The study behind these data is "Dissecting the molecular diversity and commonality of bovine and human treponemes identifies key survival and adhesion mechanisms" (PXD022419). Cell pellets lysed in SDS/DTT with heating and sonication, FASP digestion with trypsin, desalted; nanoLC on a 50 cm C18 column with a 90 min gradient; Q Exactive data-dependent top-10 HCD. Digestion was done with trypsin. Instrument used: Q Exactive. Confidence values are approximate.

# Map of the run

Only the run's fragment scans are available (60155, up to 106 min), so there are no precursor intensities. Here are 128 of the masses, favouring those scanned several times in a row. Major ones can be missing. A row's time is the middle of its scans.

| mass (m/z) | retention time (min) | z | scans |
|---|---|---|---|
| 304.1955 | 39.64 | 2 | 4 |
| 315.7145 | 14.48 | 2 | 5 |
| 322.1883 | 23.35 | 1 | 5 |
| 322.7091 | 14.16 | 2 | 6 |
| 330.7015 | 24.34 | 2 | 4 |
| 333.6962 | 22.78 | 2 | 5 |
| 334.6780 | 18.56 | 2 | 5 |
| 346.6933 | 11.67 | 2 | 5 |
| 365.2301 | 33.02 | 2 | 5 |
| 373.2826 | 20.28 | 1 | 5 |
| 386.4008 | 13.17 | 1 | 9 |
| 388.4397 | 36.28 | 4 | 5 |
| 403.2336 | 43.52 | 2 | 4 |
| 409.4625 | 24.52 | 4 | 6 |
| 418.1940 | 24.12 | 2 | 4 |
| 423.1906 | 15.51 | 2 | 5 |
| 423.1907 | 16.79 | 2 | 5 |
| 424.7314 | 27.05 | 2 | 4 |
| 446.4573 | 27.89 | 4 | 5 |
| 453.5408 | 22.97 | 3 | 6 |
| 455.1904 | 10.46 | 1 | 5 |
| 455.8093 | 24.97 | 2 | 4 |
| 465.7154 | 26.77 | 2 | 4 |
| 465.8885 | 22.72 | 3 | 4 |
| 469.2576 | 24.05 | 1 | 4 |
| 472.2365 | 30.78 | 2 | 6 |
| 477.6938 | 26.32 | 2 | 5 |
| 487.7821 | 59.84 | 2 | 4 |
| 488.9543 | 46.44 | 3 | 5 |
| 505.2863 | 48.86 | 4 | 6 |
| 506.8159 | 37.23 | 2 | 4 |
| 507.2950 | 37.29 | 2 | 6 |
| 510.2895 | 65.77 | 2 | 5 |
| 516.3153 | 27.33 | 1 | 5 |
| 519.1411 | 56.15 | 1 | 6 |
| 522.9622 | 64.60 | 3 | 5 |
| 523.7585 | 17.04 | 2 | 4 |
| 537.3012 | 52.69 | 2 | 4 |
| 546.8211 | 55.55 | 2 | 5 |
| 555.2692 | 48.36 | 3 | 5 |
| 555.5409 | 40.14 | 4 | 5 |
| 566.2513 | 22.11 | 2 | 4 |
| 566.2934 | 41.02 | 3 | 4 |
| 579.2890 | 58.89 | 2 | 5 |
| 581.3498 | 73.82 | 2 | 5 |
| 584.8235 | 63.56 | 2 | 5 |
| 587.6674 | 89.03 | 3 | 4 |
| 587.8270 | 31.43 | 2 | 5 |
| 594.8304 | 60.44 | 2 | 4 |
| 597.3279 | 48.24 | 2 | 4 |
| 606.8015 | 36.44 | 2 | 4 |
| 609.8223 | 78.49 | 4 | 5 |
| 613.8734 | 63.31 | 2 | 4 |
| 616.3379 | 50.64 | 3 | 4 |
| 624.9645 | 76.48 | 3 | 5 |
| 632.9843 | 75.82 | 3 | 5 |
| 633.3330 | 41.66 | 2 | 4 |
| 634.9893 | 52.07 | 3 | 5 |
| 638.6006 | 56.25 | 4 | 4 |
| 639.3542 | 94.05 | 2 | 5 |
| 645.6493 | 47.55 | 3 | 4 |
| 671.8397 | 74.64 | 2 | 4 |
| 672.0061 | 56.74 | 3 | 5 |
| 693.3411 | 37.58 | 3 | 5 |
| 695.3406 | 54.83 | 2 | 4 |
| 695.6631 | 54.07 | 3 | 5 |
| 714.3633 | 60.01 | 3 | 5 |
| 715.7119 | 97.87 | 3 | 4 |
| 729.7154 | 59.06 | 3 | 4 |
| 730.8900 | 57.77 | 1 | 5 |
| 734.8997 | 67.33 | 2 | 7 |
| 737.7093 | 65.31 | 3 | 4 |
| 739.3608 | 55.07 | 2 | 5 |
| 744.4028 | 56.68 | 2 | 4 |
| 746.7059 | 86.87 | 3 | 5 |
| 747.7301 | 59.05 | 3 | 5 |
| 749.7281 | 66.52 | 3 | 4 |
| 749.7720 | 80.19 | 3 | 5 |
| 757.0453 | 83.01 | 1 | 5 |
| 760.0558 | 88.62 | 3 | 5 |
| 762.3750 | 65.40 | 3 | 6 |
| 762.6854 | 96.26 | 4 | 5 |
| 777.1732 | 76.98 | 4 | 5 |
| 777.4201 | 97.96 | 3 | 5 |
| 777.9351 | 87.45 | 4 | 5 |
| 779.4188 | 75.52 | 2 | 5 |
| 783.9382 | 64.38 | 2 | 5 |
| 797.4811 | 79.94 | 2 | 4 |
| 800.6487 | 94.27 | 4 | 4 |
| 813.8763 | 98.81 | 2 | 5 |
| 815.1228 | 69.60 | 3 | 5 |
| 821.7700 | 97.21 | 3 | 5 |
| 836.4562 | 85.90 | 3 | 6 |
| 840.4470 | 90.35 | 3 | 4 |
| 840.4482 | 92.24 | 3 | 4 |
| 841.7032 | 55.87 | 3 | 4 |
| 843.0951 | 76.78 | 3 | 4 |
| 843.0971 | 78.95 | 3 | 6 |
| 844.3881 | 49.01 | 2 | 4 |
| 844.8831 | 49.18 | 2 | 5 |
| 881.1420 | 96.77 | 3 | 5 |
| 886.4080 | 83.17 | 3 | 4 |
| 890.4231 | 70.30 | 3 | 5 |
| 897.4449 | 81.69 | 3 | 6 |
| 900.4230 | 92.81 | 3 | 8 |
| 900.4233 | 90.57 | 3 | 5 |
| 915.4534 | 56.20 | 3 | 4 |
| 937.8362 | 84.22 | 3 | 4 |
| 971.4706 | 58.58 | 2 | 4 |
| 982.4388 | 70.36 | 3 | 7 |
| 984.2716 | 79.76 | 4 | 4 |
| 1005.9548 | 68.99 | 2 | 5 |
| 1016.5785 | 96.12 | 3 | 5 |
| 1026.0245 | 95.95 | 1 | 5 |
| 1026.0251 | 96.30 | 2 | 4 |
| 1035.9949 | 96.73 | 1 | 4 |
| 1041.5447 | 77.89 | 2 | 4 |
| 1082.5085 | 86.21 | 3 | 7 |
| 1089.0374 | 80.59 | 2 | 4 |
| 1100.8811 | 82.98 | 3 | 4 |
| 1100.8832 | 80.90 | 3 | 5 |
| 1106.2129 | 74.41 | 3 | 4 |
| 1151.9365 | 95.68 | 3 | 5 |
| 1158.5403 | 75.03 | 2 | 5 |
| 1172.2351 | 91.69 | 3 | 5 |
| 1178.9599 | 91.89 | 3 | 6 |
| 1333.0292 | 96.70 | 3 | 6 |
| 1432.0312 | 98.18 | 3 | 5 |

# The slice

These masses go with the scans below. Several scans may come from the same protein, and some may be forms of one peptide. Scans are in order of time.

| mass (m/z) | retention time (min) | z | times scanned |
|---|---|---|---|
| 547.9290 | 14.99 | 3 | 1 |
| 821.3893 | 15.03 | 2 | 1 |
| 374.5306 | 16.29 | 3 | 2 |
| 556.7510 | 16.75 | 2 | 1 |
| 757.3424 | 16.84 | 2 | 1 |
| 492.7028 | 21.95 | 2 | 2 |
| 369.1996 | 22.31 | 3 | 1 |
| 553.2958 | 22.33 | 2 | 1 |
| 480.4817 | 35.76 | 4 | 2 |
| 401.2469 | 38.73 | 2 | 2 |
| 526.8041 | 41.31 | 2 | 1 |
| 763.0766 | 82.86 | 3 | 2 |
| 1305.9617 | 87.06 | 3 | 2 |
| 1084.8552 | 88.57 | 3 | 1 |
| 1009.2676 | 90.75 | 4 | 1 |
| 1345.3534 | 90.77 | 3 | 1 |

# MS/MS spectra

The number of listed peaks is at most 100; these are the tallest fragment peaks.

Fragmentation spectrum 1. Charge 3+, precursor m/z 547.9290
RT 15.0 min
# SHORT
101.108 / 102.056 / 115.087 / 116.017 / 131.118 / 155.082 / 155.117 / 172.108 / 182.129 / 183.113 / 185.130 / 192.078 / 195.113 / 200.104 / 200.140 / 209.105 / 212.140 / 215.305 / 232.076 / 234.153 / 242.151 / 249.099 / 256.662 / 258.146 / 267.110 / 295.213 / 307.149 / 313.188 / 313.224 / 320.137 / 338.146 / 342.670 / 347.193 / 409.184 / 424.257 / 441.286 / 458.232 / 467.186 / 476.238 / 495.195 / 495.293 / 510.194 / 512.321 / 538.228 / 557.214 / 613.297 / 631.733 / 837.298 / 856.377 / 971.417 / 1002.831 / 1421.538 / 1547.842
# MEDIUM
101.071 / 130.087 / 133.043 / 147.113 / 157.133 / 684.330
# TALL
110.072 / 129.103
Labelled peaks: 129.103 y1-18, 110.072 immonium H, 130.087 y1-17, 133.043 immonium C(cam), 157.133 internal AL-28, 101.071 immonium Q, 147.113 y1, 684.330 y6, 856.377 y8, 338.146 internal AHE, 242.151 internal LQ, 476.238 y4, 209.105 internal AH, 185.130 internal AL, 342.670 y6^2, 267.110 internal HE, 313.188 internal ALQ, 495.293 b5-17, 258.146 y2-18, 182.129 b2-18, 441.286 b4, 347.193 y3, 512.321 b5, 424.257 b4-17, 200.140 b2, 613.297 y5, 172.108 internal QA-28, 467.186 internal HEAE, 256.662 b5^2, 557.214 y10-17^2, 232.076 internal AC[Carbamidomethyl], 200.104 internal QA, 320.137 internal AHE-18, 183.113 b2-17, 212.140 b4-18^2, 458.232 y4-18, 313.224 b3, 307.149 y5^2, 249.099 internal HE-18, 102.056 immonium E, 409.184 internal AHEA, 101.108 a1, 295.213 b3-18
Candidates, best first: {"KALQAC[Carbamidomethyl]NGDAHEAEK": "99%"}
Source protein: Elongation factor Ts (tsf, A0A0B7GS02, Treponema phagedenis)

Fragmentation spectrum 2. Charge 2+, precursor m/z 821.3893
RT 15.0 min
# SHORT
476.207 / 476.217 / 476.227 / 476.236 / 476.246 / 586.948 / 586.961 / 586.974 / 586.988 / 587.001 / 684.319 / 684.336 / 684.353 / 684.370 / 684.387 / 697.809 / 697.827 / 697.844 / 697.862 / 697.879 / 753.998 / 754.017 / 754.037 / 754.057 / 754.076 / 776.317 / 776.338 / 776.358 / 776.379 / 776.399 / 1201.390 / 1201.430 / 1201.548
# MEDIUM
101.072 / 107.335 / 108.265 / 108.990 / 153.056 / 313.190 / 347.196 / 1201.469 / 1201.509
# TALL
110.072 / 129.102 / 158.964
Same neutral mass as scan 1, at another charge and at about the same time. Recurring here: that scan's y3, y4 and y6.
Labelled peaks: 129.102 y1-18, 110.072 immonium H, 347.196 y3, 101.072 immonium Q, 1201.509 y11, 684.336 y6, 476.236 y4
Candidates, best first: {"KALQAC[Carbamidomethyl]NGDAHEAEK": "90%"}
Source protein: Elongation factor Ts (tsf, A0A0B7GS02, Treponema phagedenis)

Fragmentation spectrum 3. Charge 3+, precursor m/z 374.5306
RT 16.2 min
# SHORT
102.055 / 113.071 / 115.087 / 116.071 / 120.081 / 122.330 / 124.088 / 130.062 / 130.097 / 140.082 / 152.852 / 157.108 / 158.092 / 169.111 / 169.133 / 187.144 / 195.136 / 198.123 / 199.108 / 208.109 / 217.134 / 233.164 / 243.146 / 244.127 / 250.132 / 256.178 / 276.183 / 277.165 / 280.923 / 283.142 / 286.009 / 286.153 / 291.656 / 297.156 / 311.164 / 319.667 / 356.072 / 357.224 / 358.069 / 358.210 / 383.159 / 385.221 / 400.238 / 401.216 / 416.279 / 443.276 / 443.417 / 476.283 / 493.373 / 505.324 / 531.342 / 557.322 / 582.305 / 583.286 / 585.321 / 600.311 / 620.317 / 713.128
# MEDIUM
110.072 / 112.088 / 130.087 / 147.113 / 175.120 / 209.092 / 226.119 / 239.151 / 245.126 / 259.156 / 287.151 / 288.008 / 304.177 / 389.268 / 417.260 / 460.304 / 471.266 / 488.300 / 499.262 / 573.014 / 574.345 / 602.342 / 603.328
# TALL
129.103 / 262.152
Labelled peaks: 262.152 y2, 499.262 b4, 175.120 y1, 239.151 b2-17, 471.266 a4, 245.126 y2-17, 112.088 immonium R-17, 157.108 y1-18, 158.092 y1-17, 476.283 y4, 357.224 a3, 385.221 b3, 256.178 b2, 120.081 b2-17^2, 582.305 b5-64, 358.210 y3-17, 102.055 immonium E
Candidates, best first: {"VRENM[Oxidation]TLSR": "99%"}
Source protein: Elongation factor Ts (tsf, A0A0B7GS02, Treponema phagedenis)

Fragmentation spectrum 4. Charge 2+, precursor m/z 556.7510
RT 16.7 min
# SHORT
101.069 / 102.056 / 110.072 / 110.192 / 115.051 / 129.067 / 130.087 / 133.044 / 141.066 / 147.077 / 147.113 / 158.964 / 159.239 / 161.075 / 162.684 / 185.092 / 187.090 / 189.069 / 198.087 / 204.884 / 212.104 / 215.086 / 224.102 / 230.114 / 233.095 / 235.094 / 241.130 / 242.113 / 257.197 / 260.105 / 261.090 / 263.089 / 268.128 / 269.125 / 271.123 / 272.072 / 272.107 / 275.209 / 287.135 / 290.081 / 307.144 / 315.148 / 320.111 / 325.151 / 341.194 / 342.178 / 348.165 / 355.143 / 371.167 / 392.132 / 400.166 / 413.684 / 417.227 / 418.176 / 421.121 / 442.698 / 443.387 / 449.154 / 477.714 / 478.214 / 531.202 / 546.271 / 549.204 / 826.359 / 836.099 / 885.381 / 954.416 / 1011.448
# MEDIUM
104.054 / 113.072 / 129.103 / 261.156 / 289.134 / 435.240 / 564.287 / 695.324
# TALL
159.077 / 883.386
Labelled peaks: 159.077 b2, 883.386 y7, 129.103 y1-18, 695.324 y5, 289.134 internal C[Carbamidomethyl]K, 435.240 y3, 104.054 immonium M, 564.287 y4, 275.209 y2, 1011.448 y9, 954.416 y8, 546.271 y4-18, 147.113 y1, 129.067 internal GA, 826.359 y6, 230.114 b3, 261.090 internal ME, 133.044 immonium C(cam), 161.075 internal GM-28, 130.087 y1-17, 290.081 internal EC[Carbamidomethyl], 287.135 b4, 421.121 internal MEC[Carbamidomethyl], 413.684 y6^2, 320.111 internal GMM, 189.069 internal GM, 348.165 y5^2, 141.066 b2-18, 400.166 b5-18, 212.104 b3-18, 260.105 internal AGM, 418.176 b5, 392.132 internal MME, 449.154 internal GMME, 233.095 internal ME-28, 477.714 y8^2, 235.094 internal MM-28, 263.089 internal MM, 531.202 b6-18, 417.227 y3-18, 257.197 y2-18, 269.125 b4-18, 102.056 immonium E, 272.072 internal EC[Carbamidomethyl]-18
Candidates, best first: {"TGAGMMEC[Carbamidomethyl]KK": "99%"}
Source protein: Elongation factor Ts (tsf, A0A0B7GS02, Treponema phagedenis)

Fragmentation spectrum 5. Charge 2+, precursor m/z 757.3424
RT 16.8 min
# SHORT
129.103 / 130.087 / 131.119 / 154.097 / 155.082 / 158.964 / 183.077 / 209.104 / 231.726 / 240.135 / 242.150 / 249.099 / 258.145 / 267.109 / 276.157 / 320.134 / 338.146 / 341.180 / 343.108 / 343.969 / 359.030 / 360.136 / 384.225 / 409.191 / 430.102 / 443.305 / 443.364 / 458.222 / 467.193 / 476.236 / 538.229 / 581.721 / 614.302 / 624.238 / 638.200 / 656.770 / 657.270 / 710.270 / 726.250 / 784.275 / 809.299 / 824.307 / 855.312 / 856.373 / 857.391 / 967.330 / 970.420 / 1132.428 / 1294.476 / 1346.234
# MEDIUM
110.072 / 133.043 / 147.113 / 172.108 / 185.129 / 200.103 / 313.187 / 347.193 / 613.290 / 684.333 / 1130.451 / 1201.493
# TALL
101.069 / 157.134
Compared with scan 2, the neutral mass is about 128.09 Da lighter. The peaks in common include that scan's y3, y4, y6 and y11.
Labelled peaks: 157.134 a2, 1201.493 y11, 313.187 b3, 185.129 b2, 1130.451 y10, 110.072 immonium H, 684.333 y6, 147.113 y1, 347.193 y3, 613.290 y5, 133.043 immonium C(cam), 200.103 internal QA, 172.108 internal QA-28, 970.420 y9, 129.103 y1-18, 476.236 y4, 242.150 internal LQ, 130.087 y1-17, 384.225 b4, 338.146 internal AHE, 267.109 internal HE, 856.373 y8, 656.770 y12-17^2, 258.145 y2-18, 320.134 internal AHE-18, 467.193 internal HEAE, 360.136 internal QAC[Carbamidomethyl], 249.099 internal HE-18, 458.222 y4-18, 209.104 internal AH, 276.157 y2
Candidates, best first: {"ALQAC[Carbamidomethyl]NGDAHEAEK": "99%"}
Source protein: Elongation factor Ts (tsf, A0A0B7GS02, Treponema phagedenis)

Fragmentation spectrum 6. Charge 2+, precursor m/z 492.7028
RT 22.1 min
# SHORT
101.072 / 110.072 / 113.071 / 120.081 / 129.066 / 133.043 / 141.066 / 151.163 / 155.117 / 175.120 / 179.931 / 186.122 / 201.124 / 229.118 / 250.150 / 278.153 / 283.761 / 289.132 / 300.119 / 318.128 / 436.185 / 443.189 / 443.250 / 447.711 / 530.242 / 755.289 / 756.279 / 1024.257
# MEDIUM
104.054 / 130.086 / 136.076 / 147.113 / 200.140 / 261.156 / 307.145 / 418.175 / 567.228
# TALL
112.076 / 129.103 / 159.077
Against scan 4, the neutral mass is about 128.10 Da lighter. Shared peaks include scan 4's b2, b5 and y1. Shifted by that mass: that scan's y3 to 307.145 (y2 here), y4 to 436.185 (y3 here), y5 to 567.228 (y4 here), y7 to 755.289 (y6 here).
Labelled peaks: 129.103 y1-18, 159.077 b2, 307.145 y2, 104.054 immonium M, 147.113 y1, 418.175 b5, 567.228 y4, 130.086 y1-17, 755.289 y6, 289.132 y2-18, 133.043 immonium C(cam), 436.185 y3, 141.066 b2-18
Candidates, best first: {"TGAGMMEC[Carbamidomethyl]K": "99%"}
Source protein: Elongation factor Ts (tsf, A0A0B7GS02, Treponema phagedenis)

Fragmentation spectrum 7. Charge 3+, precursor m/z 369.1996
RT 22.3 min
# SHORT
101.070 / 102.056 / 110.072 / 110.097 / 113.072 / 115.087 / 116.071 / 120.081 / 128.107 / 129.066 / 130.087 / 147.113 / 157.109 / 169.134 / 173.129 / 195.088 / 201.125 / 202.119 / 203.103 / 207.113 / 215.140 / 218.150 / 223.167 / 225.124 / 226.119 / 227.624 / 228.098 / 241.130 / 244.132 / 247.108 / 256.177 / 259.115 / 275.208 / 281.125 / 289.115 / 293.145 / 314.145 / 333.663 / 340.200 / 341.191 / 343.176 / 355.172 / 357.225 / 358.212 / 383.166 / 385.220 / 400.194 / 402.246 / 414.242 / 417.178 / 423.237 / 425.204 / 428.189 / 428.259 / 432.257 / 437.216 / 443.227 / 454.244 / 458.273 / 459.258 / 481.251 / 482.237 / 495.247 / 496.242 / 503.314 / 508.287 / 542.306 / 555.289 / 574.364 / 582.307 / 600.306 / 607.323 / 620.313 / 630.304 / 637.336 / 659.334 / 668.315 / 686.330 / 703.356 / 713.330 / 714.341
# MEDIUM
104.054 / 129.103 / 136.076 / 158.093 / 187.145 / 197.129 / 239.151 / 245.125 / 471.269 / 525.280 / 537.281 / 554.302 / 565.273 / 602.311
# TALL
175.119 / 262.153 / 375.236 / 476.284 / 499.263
Against scan 3, the neutral mass is about 15.99 Da lighter. The peaks in common include scan 3's b2, b3, b4, y1, y2 and y4.
Labelled peaks: 499.263 b4, 375.236 y3, 262.153 y2, 476.284 y4, 175.119 y1, 104.054 immonium M, 602.311 a5, 471.269 a4, 239.151 b2-17, 245.125 y2-17, 197.129 internal TL-18, 187.145 internal TL-28, 158.093 y1-17, 385.220 b3, 630.304 b5, 357.225 a3, 215.140 internal TL, 482.237 b4-17, 256.177 b2, 458.273 y4-18, 358.212 y3-17, 173.129 internal LS-28, 102.056 immonium E, 201.125 internal LS, 703.356 y6-18, 607.323 y5, 400.194 internal REN, 241.130 b4-18^2, 481.251 b4-18, 157.109 y1-18, 495.247 y8-17^2, 459.258 y4-17
Candidates, best first: {"VRENMTLSR": "99%"}
Source protein: Elongation factor Ts (tsf, A0A0B7GS02, Treponema phagedenis)

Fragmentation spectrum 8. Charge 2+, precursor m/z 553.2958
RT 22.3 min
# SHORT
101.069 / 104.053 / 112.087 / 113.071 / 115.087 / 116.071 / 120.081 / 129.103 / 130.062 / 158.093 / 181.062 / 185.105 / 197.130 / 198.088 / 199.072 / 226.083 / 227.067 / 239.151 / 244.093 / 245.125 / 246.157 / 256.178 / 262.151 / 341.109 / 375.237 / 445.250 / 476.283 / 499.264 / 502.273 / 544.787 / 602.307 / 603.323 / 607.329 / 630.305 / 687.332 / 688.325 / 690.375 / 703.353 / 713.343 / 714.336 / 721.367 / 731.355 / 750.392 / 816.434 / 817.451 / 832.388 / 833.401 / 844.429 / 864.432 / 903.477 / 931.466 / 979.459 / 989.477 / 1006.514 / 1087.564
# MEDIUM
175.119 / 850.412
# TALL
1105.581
The same neutral mass as scan 7, in a different charge state and at about the same time. Shared peaks include that scan's b2, b4, b5, y1, y2, y3, y4 and y5.
Labelled peaks: 1105.581 prec, 175.119 y1, 850.412 y7, 239.151 b2-17, 989.477 y8-17, 158.093 y1-17, 731.355 b6, 721.367 y6, 903.477 a8, 112.087 immonium R-17, 245.125 y2-17, 1006.514 y8, 607.329 y5, 844.429 b7, 499.264 b4, 262.151 y2, 630.305 b5, 544.787 prec-17^2, 931.466 b8, 375.237 y3, 104.053 immonium M, 476.283 y4, 714.336 b6-17, 713.343 b6-18, 602.307 a5, 703.353 y6-18, 256.178 b2, 832.388 y7-18
Candidates, best first: {"VRENMTLSR": "99%"}
Source protein: Elongation factor Ts (tsf, A0A0B7GS02, Treponema phagedenis)
Probable second peptide in the scan: QDNFTGAQAR/2 at m/z 554.27, with 244.093 b2, 246.157 y2, 445.250 y4, 502.273 y5, 603.323 y6, 750.392 y7, 864.432 y8, 979.459 y9

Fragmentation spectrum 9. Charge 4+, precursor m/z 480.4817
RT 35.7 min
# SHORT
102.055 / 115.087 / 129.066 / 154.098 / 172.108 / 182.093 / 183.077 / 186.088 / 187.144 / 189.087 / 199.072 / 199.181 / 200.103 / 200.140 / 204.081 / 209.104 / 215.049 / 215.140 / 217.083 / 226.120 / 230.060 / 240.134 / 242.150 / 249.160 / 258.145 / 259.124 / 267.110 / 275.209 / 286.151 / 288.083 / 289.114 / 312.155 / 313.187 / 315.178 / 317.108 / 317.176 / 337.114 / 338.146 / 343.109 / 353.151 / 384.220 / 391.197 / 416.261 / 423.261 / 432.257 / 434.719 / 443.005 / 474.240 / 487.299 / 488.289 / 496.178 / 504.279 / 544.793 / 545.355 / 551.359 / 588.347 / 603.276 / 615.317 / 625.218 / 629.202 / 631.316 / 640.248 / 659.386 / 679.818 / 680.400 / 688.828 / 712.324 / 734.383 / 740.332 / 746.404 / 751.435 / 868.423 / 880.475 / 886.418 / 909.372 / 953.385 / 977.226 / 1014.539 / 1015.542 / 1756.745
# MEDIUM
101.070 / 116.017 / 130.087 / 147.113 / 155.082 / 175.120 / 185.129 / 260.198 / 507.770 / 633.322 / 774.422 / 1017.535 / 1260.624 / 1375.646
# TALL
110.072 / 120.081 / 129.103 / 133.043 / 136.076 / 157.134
Against scan 5, this peptide measures about 405.23 Da heavier. Recurring here: scan 5's b2, b3, b4 and y1. Moved by the same mass: that scan's y9 to 1375.646 (y12 here).
Labelled peaks: 129.103 y1-18, 157.134 a2, 110.072 immonium H, 136.076 immonium Y, 133.043 immonium C(cam), 147.113 y1, 130.087 y1-17, 101.070 immonium Q, 1260.624 y11, 1017.535 y8, 1375.646 y12, 260.198 y2, 185.129 b2, 880.475 y7, 751.435 y6, 423.261 y3, 313.187 b3, 102.055 immonium E, 338.146 internal AHE, 544.793 y9^2, 288.083 internal N[Deamidated]GD, 384.220 b4, 679.818 y12-17^2, 551.359 y4, 680.400 y5
Candidates, best first: {"ALQAC[Carbamidomethyl]N[Deamidated]GDAHEAEKYLK": "90%"}
Source protein: Elongation factor Ts (tsf, A0A0B7GS02, Treponema phagedenis)

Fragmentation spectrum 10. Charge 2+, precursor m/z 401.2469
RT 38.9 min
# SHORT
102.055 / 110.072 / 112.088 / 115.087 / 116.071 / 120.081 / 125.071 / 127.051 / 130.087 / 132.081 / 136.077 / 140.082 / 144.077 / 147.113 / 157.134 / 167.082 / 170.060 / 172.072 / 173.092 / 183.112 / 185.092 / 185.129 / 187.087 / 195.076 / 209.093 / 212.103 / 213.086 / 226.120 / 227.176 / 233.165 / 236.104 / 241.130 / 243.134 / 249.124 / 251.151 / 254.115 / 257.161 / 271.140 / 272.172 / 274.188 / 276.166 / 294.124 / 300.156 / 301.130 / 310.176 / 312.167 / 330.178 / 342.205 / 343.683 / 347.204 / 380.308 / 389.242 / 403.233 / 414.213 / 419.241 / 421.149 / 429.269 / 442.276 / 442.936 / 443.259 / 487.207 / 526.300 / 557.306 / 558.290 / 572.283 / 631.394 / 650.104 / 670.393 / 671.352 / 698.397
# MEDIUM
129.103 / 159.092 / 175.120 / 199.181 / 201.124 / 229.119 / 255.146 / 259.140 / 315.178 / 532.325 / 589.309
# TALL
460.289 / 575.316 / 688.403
Labelled peaks: 575.316 y5, 460.289 y4, 688.403 y6, 175.120 y1, 199.181 a2, 259.140 y2-17, 201.124 internal LD-28, 229.119 internal LD, 330.178 y3-17, 347.204 y3, 227.176 b2, 342.205 b3, 276.166 y2, 558.290 y5-17, 300.156 internal DLA, 112.088 immonium R-17, 173.092 internal AT, 185.129 internal LA, 157.134 internal LA-28, 443.259 y4-17, 557.306 y5-18, 442.276 y4-18, 670.393 y6-18
Candidates, best first: {"ILDLATR": "70%", "LLDLATR": "25%"}
Source protein: Elongation factor Ts (tsf, A0A0B7GS02, Treponema phagedenis)
Probable second peptide in the scan: NGVLFPR/2 at m/z 401.73, with 172.072 b2, 271.140 b3, 272.172 y2, 419.241 y3, 532.325 y4, 631.394 y5

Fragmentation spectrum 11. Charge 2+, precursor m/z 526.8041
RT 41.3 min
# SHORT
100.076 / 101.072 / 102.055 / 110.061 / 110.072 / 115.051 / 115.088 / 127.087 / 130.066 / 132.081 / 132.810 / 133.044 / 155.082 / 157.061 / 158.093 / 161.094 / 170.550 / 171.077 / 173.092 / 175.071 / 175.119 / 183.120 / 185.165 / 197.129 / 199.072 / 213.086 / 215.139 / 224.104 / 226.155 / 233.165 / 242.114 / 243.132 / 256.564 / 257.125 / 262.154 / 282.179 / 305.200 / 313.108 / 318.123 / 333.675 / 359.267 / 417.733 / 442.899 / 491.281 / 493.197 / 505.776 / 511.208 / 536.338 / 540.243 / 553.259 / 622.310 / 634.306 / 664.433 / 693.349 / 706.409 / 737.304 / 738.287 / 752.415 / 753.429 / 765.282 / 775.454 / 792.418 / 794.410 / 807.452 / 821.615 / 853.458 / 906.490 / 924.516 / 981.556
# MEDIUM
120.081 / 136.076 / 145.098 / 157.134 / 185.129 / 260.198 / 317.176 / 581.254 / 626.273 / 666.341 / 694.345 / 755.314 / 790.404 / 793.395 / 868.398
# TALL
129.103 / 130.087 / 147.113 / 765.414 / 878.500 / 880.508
Labelled peaks: 765.414 a8, 880.508 y8, 130.087 y1-17, 147.113 y1, 878.500 a9, 129.103 y1-18, 666.341 a7, 694.345 b7, 793.395 b8, 260.198 y2, 145.098 a2, 581.254 b6, 173.092 b2, 155.082 b2-18, 981.556 y9, 775.454 y7-18, 553.259 a6, 359.267 y3, 906.490 b9, 242.114 b3-18, 491.281 y9^2
Candidates, best first: {"ATSEGIIVIK + a sodium ion in place of a proton (+21.982 Da) (site open)": "90%"}
Source protein: Elongation factor Ts (tsf, A0A0B7GS02, Treponema phagedenis)

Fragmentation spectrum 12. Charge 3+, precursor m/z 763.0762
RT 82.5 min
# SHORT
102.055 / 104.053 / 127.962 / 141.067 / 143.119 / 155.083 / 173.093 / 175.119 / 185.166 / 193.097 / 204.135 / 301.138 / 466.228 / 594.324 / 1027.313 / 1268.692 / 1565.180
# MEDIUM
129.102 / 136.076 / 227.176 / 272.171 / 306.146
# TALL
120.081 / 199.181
Labelled peaks: none made
Candidates, best first: unassigned

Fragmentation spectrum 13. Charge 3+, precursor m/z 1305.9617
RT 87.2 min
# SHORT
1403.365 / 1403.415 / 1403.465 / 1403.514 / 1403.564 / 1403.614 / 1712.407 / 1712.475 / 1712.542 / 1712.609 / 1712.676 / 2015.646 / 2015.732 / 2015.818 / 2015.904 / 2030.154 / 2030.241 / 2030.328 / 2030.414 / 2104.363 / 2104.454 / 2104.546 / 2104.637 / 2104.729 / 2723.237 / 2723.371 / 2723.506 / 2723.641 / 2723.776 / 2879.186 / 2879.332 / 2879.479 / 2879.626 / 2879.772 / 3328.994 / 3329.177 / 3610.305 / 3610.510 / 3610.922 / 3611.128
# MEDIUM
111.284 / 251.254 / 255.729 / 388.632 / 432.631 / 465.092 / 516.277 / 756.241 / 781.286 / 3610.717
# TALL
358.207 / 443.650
Labelled peaks: none made
Candidates, best first: no peptide assigned

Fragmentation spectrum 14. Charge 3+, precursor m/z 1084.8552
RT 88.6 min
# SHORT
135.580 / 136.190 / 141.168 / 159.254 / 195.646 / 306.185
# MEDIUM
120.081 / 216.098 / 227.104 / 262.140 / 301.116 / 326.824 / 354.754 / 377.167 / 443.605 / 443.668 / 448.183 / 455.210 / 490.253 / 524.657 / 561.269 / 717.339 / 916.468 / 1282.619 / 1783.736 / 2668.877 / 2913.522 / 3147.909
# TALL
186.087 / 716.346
Labelled peaks: 716.346 y6, 186.087 b2, 262.140 y2, 377.167 y3, 301.116 b3, 448.183 b4, 227.104 internal PE, 490.253 y4, 561.269 b5, 916.468 y8, 216.098 internal NT, 120.081 immonium F
Candidates, best first: {"NADFIAVGEDIANTAFTNELTEVTPELN[Deamidated]DK": "90%"}
Source protein: Elongation factor Ts (tsf, A0A0B7GS02, Treponema phagedenis)

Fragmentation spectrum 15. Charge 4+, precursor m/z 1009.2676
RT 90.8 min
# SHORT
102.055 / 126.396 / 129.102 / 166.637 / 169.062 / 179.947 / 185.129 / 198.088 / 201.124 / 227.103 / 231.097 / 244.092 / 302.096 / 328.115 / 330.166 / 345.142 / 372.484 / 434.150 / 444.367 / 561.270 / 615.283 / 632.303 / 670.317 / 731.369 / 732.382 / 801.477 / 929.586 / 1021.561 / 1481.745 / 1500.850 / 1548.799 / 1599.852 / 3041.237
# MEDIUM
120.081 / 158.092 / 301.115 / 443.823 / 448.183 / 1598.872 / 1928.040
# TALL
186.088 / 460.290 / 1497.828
Relative to scan 14, the neutral mass is about 781.50 Da heavier. Recurring here: scan 14's b2, b3, b4 and b5. Shifted by that mass: that scan's y6 to 1497.828 (y13 here).
Labelled peaks: 1497.828 y13, 186.088 b2, 460.290 y4, 120.081 immonium F, 301.115 b3, 448.183 b4, 1598.872 y14, 158.092 a2, 1928.040 y17, 201.124 internal VT, 169.062 b2-17, 302.096 internal GED, 801.477 y7, 632.303 b6, 929.586 y8, 231.097 internal TE, 244.092 internal NE, 561.270 b5, 227.103 internal PE, 731.369 b7, 345.142 internal TNE, 330.166 internal TEV, 615.283 b6-17, 102.055 immonium E, 185.129 internal IA
Candidates, best first: {"NADFIAVGEDIANTAFTNELTEVTPELNDKILDLATR": "90%"}
Source protein: Elongation factor Ts (tsf, A0A0B7GS02, Treponema phagedenis)

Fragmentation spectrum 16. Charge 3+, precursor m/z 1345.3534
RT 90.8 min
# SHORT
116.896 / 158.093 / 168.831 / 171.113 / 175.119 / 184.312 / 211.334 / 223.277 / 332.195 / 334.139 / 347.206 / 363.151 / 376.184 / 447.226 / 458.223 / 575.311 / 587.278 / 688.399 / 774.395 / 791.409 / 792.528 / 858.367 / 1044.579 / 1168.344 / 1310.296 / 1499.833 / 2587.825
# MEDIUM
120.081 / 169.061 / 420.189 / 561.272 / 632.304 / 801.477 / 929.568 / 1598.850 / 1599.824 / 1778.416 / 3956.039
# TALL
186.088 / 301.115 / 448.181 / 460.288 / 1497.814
Same neutral mass as scan 15, in a different charge state and at about the same time. Recurring here: that scan's b4, b5, b6, y4, y7, y8, y13 and y14.
Labelled peaks: 186.088 b2, 460.288 y4, 301.115 b3, 1497.814 y13, 448.181 b4, 120.081 immonium F, 632.304 b6, 929.568 y8, 169.061 b2-17, 1598.850 y14, 561.272 b5, 420.189 a4, 801.477 y7, 447.226 internal ADFI, 175.119 y1, 376.184 internal DFI, 347.206 y3, 688.399 y6, 171.113 internal AV, 158.093 a2, 334.139 internal ADF, 458.223 internal TNEL, 575.311 y5, 332.195 internal FIA
Candidates, best first: {"NADFIAVGEDIANTAFTNELTEVTPELNDKILDLATR": "90%"}
Source protein: Elongation factor Ts (tsf, A0A0B7GS02, Treponema phagedenis)

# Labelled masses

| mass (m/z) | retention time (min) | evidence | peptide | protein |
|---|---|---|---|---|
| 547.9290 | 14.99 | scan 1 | KALQAC[Carbamidomethyl]NGDAHEAEK | tsf |
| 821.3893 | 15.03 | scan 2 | KALQAC[Carbamidomethyl]NGDAHEAEK | tsf |
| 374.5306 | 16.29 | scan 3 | VRENM[Oxidation]TLSR | tsf |
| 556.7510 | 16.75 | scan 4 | TGAGMMEC[Carbamidomethyl]KK | tsf |
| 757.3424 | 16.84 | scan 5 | ALQAC[Carbamidomethyl]NGDAHEAEK | tsf |
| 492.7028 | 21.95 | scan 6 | TGAGMMEC[Carbamidomethyl]K | tsf |
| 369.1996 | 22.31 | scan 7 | VRENMTLSR | tsf |
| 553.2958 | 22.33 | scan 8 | VRENMTLSR | tsf |
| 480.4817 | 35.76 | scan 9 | ALQAC[Carbamidomethyl]N[Deamidated]GDAHEAEKYLK | tsf |
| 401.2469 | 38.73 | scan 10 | ILDLATR (I or L uncertain) | tsf |
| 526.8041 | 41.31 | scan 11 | ATSEGIIVIK + a sodium ion in place of a proton (+21.982 Da) (site open) | tsf |
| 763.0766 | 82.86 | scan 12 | unlabelled | - |
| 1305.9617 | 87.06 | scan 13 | unlabelled | - |
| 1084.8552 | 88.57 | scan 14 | NADFIAVGEDIANTAFTNELTEVTPELN[Deamidated]DK | tsf |
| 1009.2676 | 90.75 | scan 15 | NADFIAVGEDIANTAFTNELTEVTPELNDKILDLATR | tsf |
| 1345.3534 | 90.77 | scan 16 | NADFIAVGEDIANTAFTNELTEVTPELNDKILDLATR | tsf |

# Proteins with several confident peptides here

- Scans 1, 2, 3, 4, 5, 6, 7, 8, 9, 10, 11, 14, 15 and 16: 10 peptides of Elongation factor Ts (tsf, A0A0B7GS02, Treponema phagedenis). These scans cover residues 15-41, 55-64 and 85-130 of its 279 residues.